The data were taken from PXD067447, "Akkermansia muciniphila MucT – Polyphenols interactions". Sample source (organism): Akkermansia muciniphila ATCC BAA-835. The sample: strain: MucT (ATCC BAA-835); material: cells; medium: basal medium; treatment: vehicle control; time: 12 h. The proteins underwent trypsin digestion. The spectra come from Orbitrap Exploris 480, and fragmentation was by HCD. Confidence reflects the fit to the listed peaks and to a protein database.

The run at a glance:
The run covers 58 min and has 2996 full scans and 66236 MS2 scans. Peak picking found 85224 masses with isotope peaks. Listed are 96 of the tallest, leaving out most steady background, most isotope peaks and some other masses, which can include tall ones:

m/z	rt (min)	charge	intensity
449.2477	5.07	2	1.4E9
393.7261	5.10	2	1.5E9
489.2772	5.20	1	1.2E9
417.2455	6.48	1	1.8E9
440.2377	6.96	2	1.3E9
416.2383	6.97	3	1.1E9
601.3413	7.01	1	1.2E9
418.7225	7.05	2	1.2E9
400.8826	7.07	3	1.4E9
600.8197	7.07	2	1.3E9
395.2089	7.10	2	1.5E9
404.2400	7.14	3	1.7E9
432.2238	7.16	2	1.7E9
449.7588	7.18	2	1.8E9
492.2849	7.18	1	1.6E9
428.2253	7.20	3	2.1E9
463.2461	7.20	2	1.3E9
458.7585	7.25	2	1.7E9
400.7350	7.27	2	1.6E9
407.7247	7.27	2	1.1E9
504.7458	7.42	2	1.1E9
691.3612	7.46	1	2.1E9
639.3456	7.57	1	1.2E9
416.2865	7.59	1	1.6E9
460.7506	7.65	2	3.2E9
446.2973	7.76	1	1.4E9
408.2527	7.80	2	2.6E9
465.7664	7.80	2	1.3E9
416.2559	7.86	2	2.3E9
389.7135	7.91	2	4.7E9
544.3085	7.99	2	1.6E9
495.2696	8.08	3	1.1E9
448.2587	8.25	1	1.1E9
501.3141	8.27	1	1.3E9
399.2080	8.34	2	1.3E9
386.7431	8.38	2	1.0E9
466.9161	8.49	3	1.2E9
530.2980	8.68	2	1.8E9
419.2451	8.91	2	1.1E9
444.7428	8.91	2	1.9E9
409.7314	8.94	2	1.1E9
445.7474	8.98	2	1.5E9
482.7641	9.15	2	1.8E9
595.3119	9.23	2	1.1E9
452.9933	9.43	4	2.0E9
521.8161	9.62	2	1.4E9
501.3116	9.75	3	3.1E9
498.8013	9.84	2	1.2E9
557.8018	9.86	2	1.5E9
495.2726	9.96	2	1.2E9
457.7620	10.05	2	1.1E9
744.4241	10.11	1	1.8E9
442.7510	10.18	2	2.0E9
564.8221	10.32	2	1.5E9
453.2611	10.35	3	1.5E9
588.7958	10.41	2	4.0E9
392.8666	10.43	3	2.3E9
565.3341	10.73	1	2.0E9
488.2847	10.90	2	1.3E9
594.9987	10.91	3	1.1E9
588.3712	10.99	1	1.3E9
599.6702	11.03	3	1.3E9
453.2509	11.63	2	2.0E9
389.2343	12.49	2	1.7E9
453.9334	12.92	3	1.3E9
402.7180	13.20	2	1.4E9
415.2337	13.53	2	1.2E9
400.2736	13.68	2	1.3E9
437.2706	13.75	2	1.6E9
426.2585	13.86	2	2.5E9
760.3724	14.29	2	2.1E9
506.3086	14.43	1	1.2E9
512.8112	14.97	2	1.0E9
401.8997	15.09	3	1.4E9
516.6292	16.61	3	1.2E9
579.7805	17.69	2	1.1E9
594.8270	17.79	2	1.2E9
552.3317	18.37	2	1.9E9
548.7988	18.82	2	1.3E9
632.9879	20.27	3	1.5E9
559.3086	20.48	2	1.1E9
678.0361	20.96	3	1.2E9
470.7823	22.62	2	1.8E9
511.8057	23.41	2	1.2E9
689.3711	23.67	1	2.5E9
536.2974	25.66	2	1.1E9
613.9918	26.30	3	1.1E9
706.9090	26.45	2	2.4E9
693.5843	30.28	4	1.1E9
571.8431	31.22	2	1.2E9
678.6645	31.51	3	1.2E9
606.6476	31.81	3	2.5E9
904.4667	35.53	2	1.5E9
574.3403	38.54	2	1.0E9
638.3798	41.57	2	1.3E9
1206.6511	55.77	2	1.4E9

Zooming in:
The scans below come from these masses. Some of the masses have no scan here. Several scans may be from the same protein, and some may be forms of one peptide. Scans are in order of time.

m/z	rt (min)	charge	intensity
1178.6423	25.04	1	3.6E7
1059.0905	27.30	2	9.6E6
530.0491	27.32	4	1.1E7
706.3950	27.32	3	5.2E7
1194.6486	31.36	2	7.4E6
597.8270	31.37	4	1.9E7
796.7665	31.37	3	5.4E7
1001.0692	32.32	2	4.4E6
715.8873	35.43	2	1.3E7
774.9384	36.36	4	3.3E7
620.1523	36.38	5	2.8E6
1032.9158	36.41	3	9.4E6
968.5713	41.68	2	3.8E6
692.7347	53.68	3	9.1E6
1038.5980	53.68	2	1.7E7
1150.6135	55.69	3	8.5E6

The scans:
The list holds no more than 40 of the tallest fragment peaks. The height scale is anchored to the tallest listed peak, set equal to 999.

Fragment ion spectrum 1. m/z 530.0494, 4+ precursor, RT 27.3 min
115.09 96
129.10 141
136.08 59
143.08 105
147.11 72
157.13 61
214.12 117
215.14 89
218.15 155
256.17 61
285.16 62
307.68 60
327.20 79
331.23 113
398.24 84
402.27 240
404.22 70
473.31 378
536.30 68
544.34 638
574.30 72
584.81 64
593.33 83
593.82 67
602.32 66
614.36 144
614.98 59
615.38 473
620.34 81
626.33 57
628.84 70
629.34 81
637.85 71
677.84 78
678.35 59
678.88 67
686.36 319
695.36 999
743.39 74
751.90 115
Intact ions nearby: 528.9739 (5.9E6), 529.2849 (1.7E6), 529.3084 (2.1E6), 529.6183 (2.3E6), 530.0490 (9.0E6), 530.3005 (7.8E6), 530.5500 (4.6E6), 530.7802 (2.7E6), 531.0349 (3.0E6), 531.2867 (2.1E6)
Possible peptides: {"ELGTHKPLNVNADLAAAALAK": 0.99}
Source protein: Acetylglutamate kinase (argB, B2URE3)
Marked peaks: y1 (147.11), y2 (218.15), y3 (331.23), y4 (402.27), y5 (473.31), y6 (544.34), y7 (615.38), b11²⁺ (602.32), b12²⁺ (637.85), b13²⁺ (695.36), b14²⁺ (751.90), y1-H2O (129.10), b10-H2O²⁺ (536.30), b11-H2O²⁺ (593.33), b11-NH3²⁺ (593.82), b12-H2O²⁺ (628.84), b12-NH3²⁺ (629.34), b13-H2O²⁺ (686.36), b14-NH3²⁺ (743.39), a2 (215.14), AA-CO internal (115.09), AA internal (143.08), NV internal (214.12), LAA internal (256.17), VNA internal (285.16), LNV internal (327.20)

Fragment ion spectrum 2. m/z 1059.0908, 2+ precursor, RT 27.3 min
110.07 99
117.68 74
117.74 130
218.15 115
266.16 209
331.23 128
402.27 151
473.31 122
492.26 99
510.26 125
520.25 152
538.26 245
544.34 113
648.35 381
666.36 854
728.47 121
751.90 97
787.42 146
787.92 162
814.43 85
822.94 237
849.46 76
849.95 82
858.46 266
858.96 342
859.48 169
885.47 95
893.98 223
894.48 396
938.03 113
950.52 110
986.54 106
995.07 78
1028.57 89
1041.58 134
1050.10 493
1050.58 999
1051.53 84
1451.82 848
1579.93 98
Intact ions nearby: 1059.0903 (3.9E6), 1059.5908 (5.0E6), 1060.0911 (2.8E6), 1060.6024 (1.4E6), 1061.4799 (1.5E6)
The same neutral mass as scan 1, at another charge and at about the same time. Shared peaks include that scan's b14²⁺, y2, y3, y4, y5 and y6.
Possible peptides: {"ELGTHKPLNVNADLAAAALAK": 0.99}
Source protein: Acetylglutamate kinase (argB, B2URE3)
Marked peaks: y2 (218.15), y3 (331.23), y4 (402.27), y5 (473.31), y6 (544.34), y8 (728.47), y11 (1028.57), y15 (1451.82), y16 (1579.93), y19²⁺ (938.03), b5 (538.26), b6 (666.36), b14²⁺ (751.90), b15²⁺ (787.42), b16²⁺ (822.94), b17²⁺ (858.46), b18²⁺ (893.98), b19²⁺ (950.52), b5-H2O (520.25), b6-H2O (648.35), b16-NH3²⁺ (814.43), b17-H2O²⁺ (849.46), b17-NH3²⁺ (849.95), b18-NH3²⁺ (885.47), a5 (510.26), precursor-NH3²⁺ (1050.58), HK internal (266.16), Imm-H (110.07), b15²⁺ 13C (787.92), b17²⁺ 13C (858.96), b18²⁺ 13C (894.48)

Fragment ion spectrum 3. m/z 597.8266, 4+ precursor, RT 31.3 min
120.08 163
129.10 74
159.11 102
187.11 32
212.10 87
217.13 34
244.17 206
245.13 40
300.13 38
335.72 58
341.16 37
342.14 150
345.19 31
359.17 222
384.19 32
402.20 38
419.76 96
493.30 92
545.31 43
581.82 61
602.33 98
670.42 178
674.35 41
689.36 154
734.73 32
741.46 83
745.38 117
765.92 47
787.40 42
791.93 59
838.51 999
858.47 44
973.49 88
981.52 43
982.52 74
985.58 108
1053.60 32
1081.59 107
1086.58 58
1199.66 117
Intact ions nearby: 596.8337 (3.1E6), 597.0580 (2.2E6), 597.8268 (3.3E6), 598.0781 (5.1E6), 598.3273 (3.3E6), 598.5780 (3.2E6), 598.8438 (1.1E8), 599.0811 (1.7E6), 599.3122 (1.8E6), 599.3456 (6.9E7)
Possible peptides: {"SVTRTEALDLIKDGTVSGGMIPK": 0.99}
Source protein: Acetylglutamate kinase (argB, B2URE3)
Marked peaks: y2 (244.17), y6 (602.33), y7 (689.36), y7²⁺ (345.19), y15²⁺ (765.92), y21³⁺ (734.73), b2 (187.11), b6 (674.35), b7 (745.38), b8 (858.47), b9 (973.49), b10 (1086.58), b11 (1199.66), y1-H2O (129.10), b15-H2O²⁺ (791.93), a2 (159.11), KDGT internal (402.20)

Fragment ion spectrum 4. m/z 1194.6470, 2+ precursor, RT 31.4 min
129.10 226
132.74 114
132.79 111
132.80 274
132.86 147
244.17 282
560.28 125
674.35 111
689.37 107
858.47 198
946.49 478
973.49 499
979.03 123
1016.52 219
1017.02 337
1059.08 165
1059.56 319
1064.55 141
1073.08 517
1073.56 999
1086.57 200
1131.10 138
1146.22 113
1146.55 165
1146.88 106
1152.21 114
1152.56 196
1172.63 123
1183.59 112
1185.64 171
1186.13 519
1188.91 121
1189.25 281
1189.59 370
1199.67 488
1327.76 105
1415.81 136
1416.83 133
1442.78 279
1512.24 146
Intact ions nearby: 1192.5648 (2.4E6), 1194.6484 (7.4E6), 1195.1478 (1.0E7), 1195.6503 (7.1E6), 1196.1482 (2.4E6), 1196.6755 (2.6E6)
The same neutral mass as scan 3, at another charge and at about the same time. The peaks in common include scan 3's b6, b8, b9, b10, b11, y2 and y7.
Possible peptides: {"SVTRTEALDLIKDGTVSGGMIPK": 0.90}
Source protein: Acetylglutamate kinase (argB, B2URE3)
Marked peaks: y2 (244.17), y7 (689.37), y10 (946.49), y14 (1415.81), b6 (674.35), b8 (858.47), b9 (973.49), b10 (1086.57), b11 (1199.67), b12 (1327.76), b13 (1442.78), b20²⁺ (1016.52), b21²⁺ (1073.08), y1-H2O (129.10), b21-NH3²⁺ (1064.55), precursor-H2O²⁺ (1185.64), precursor-NH3²⁺ (1186.13), b20²⁺ 13C (1017.02)

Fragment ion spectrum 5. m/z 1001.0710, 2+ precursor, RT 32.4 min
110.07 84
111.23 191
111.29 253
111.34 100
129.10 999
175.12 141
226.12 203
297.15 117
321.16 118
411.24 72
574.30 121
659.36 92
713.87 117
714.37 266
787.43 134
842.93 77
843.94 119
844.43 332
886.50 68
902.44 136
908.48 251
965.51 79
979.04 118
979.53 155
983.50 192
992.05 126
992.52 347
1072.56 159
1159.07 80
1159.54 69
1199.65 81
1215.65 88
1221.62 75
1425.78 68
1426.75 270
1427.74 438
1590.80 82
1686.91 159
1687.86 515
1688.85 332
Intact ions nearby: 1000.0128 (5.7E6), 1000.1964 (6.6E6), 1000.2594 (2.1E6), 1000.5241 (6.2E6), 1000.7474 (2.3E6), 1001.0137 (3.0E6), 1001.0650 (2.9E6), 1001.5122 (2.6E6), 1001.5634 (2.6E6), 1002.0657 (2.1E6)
Possible peptides: {"FVNGLRVTTPEAISIVER": 0.60}
Source protein: Acetylglutamate kinase (argB, B2URE3), if the peptide is right
Marked peaks: y1 (175.12), y11 (1215.65), precursor-H2O²⁺ (992.05)

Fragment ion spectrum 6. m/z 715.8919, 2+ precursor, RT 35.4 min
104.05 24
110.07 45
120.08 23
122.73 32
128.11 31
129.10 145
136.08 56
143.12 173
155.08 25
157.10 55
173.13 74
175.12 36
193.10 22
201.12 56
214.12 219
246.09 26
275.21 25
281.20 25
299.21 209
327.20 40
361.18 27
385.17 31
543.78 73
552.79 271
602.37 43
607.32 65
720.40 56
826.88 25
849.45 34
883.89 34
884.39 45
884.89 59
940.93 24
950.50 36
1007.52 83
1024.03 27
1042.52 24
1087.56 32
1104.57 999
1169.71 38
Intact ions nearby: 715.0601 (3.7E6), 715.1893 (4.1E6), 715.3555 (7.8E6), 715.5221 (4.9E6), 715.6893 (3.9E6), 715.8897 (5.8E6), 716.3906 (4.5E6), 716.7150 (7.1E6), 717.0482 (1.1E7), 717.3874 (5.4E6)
Possible peptides: {"GVGIPGTEIFVGER": 0.90}
Source protein: Acetylglutamate kinase (argB, B2URE3)
Marked peaks: y1 (175.12), y3 (361.18), y5 (607.32), y6 (720.40), y7 (849.45), y8 (950.50), y9 (1007.52), y10 (1104.57), y10²⁺ (552.79), b2 (157.10), b3 (214.12), b4 (327.20), y10-H2O²⁺ (543.78), a2 (129.10), a4 (299.21), PG internal (155.08), PGTE internal (385.17), Imm-F (120.08)

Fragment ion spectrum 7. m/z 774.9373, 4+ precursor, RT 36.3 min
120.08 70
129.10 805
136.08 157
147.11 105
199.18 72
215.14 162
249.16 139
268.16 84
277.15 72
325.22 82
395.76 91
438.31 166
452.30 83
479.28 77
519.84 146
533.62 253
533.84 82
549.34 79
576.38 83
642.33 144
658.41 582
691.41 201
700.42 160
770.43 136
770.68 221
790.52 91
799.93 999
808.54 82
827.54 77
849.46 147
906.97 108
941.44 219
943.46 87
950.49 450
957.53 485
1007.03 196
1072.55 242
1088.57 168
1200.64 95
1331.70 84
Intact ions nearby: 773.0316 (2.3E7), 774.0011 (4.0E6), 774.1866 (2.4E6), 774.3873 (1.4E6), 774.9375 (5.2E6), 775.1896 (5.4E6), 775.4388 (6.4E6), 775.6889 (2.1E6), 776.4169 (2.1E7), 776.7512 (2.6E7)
Possible peptides: {"ELKPVKLIYISDVPGIMKDPSDPSTLIK": 0.90}
Source protein: Acetylglutamate kinase (argB, B2URE3)
Marked peaks: y1 (147.11), y6 (658.41), y9 (957.53), y10 (1072.55), y11 (1200.64), y12 (1331.70), y15²⁺ (799.93), y15³⁺ (533.62), y16²⁺ (849.46), y17²⁺ (906.97), y18²⁺ (950.49), y19²⁺ (1007.03), y20²⁺ (1088.57), b7 (808.54), b12²⁺ (700.42), y1-H2O (129.10), b5-H2O (549.34), b7-H2O (790.52), b7-H2O²⁺ (395.76), b8-H2O²⁺ (452.30), b9-H2O²⁺ (533.84), b12-H2O²⁺ (691.41), a2 (215.14), precursor-H2O⁴⁺ (770.43), precursor-NH3⁴⁺ (770.68), IY-CO internal (249.16), PGI internal (268.16), IY internal (277.15), KPV internal (325.22), LKPV internal (438.31), PGIMKD internal (642.33), Imm-Y (136.08)

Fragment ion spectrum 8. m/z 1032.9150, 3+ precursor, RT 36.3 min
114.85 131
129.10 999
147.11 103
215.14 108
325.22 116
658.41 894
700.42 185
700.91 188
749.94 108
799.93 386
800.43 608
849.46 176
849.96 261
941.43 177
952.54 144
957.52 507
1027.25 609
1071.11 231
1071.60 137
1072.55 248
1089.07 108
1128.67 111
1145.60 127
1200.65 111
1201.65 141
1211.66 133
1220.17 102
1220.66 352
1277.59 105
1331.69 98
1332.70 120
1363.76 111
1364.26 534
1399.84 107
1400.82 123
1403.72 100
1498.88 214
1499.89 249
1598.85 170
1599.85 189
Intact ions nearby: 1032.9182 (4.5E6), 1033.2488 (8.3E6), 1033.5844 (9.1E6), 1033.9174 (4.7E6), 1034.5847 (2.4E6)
Same neutral mass as scan 7, in a different charge state and at about the same time. The peaks in common include that scan's y1, y6, y9, y10, y11, y12, y15²⁺ and y16²⁺.
Possible peptides: {"ELKPVKLIYISDVPGIMKDPSDPSTLIK": 0.90}
Source protein: Acetylglutamate kinase (argB, B2URE3)
Marked peaks: y1 (147.11), y6 (658.41), y9 (957.52), y10 (1072.55), y11 (1200.65), y12 (1331.69), y15 (1598.85), y15²⁺ (799.93), y16²⁺ (849.46), y22²⁺ (1201.65), y25²⁺ (1363.76), b12²⁺ (700.42), b13 (1498.88), b13²⁺ (749.94), b22²⁺ (1220.17), y1-H2O (129.10), b22-NH3²⁺ (1211.66), a2 (215.14), precursor-NH3³⁺ (1027.25), KPV internal (325.22), b12²⁺ 13C (700.91), y15²⁺ 13C (800.43), y16²⁺ 13C (849.96), y12 13C (1332.70), b13 13C (1499.89), y15 13C (1599.85)

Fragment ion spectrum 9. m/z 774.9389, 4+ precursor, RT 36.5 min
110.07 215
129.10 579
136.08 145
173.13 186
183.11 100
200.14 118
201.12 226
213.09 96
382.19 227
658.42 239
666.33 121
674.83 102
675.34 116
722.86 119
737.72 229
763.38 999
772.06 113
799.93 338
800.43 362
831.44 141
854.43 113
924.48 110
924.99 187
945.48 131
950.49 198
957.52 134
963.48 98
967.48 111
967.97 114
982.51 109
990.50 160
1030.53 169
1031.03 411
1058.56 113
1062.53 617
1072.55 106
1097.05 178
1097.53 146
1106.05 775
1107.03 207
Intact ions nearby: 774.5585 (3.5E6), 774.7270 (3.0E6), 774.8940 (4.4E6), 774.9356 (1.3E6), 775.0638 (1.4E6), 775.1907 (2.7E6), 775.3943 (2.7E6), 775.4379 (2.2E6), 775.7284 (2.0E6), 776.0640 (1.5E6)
The same neutral mass as scan 8, in a different charge state and at about the same time. Recurring here: scan 8's y6, y9, y10 and y15²⁺.
Possible peptides: {"ELKPVKLIYISDVPGIMKDPSDPSTLIK": 0.60}
Source protein: Acetylglutamate kinase (argB, B2URE3), if the peptide is right
Marked peaks: y6 (658.42), y9 (957.52), y10 (1072.55), y15²⁺ (799.93), y18²⁺ (950.49), y1-H2O (129.10), Imm-Y (136.08), y15²⁺ 13C (800.43)

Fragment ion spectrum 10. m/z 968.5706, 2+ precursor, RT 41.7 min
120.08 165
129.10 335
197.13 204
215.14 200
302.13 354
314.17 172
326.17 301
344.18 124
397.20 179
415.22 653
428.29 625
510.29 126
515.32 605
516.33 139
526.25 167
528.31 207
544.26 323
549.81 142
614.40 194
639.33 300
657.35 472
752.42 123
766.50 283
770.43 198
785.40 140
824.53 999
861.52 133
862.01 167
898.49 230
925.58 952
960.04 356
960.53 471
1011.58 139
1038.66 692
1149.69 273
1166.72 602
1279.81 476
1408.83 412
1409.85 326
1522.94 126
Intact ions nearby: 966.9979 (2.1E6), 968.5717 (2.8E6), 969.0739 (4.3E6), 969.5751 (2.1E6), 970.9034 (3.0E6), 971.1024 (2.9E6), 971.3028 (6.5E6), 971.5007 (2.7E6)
Possible peptides: {"ITEALELQITPIVSPLAK": 0.99}
Source protein: Acetylglutamate kinase (argB, B2URE3)
Marked peaks: y4 (428.29), y5 (515.32), y6 (614.40), y8 (824.53), y9 (925.58), y10 (1038.66), y11 (1166.72), y12 (1279.81), y13 (1408.83), b2 (215.14), b3 (344.18), b4 (415.22), b5 (528.31), b6 (657.35), b7 (770.43), b8 (898.49), b9 (1011.58), y1-H2O (129.10), y11-NH3 (1149.69), b2-H2O (197.13), b3-H2O (326.17), b4-H2O (397.20), b5-H2O (510.29), b6-H2O (639.33), b7-H2O (752.42), TEA internal (302.13), EAL internal (314.17)

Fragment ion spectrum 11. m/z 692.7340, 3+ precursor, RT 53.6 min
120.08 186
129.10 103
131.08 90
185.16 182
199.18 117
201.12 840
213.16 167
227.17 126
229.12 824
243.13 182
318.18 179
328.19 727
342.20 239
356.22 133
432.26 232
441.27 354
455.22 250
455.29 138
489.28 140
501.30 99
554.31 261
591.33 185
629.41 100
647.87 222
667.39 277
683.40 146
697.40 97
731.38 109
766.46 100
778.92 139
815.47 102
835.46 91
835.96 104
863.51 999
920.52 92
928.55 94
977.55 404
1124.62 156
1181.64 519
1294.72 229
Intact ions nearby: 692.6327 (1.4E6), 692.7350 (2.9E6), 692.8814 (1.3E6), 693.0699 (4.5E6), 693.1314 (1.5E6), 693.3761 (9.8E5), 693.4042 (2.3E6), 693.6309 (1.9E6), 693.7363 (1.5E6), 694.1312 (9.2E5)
Possible peptides: {"DIVLLEVLGFNPVIVHGGGK": 0.99}
Source protein: Acetylglutamate kinase (argB, B2URE3)
Marked peaks: y3²⁺ (131.08), y4 (318.18), y6 (554.31), y7 (667.39), y8 (766.46), y9 (863.51), y10 (977.55), y10²⁺ (489.28), y11 (1124.62), y12 (1181.64), y12²⁺ (591.33), y13 (1294.72), y13²⁺ (647.87), y14²⁺ (697.40), b2 (229.12), b3 (328.19), b4 (441.27), b6 (683.40), y1-H2O (129.10), a2 (201.12), IV-CO internal (185.16), LL-CO internal (199.18), IV internal (213.16), LL internal (227.17), LE internal (243.13), LEV internal (342.20), LLE internal (356.22), Imm-F (120.08)

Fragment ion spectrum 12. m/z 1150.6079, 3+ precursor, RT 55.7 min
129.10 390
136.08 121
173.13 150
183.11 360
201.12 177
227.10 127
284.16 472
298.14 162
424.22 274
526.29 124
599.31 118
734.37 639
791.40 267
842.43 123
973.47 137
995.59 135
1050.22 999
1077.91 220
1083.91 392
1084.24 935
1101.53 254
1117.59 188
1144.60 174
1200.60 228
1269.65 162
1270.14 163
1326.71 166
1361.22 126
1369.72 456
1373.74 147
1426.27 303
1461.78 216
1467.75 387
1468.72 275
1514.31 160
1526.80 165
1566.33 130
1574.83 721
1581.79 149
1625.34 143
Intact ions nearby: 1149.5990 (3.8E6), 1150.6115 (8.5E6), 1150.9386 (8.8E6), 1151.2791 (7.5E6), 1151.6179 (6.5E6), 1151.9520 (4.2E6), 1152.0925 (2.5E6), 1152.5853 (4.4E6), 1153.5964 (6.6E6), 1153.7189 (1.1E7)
Possible peptides: {"VTTPEAISIVERTLSGTINPGLVQMFRDYGGK": 0.90}
Source protein: Acetylglutamate kinase (argB, B2URE3)
Marked peaks: y4 (424.22), y7 (842.43), y8 (973.47), y9 (1101.53), y10 (1200.60), y13 (1467.75), y13²⁺ (734.37), y14 (1581.79), y14²⁺ (791.40), y23²⁺ (1269.65), y25²⁺ (1369.72), y26²⁺ (1426.27), y27²⁺ (1461.78), y29²⁺ (1574.83), y29³⁺ (1050.22), y30²⁺ (1625.34), y30³⁺ (1083.91), y31³⁺ (1117.59), b2 (201.12), b6 (599.31), y1-H2O (129.10), y25-NH3²⁺ (1361.22), y29-NH3²⁺ (1566.33), b2-H2O (183.11), b3-H2O (284.16), a2 (173.13), precursor-H2O³⁺ (1144.60), PE internal (227.10), PEA internal (298.14), Imm-Y (136.08), y30³⁺ 13C (1084.24)

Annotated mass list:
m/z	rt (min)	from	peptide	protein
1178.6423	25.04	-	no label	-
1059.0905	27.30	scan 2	ELGTHKPLNVNADLAAAALAK	argB
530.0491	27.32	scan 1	ELGTHKPLNVNADLAAAALAK	argB
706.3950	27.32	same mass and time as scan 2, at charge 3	ELGTHKPLNVNADLAAAALAK	argB
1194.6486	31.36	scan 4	SVTRTEALDLIKDGTVSGGMIPK	argB
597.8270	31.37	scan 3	SVTRTEALDLIKDGTVSGGMIPK	argB
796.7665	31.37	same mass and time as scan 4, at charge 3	SVTRTEALDLIKDGTVSGGMIPK	argB
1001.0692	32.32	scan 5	FVNGLRVTTPEAISIVER (uncertain)	argB, if the peptide is right
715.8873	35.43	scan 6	GVGIPGTEIFVGER	argB
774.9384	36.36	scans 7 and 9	ELKPVKLIYISDVPGIMKDPSDPSTLIK	argB
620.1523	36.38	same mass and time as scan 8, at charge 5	ELKPVKLIYISDVPGIMKDPSDPSTLIK	argB
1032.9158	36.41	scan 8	ELKPVKLIYISDVPGIMKDPSDPSTLIK	argB
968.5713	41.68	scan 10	ITEALELQITPIVSPLAK	argB
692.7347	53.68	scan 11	DIVLLEVLGFNPVIVHGGGK	argB
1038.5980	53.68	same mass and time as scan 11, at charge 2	DIVLLEVLGFNPVIVHGGGK	argB
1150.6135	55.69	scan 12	VTTPEAISIVERTLSGTINPGLVQMFRDYGGK	argB

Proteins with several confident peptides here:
- Scans 1, 2, 3, 4, 6, 7, 8, 10, 11 and 12: 7 peptides of Acetylglutamate kinase (argB, B2URE3). These scans cover residues 51-70, 91-136 and 163-252 of its 297 residues. Scans 5 and 9 may belong here too.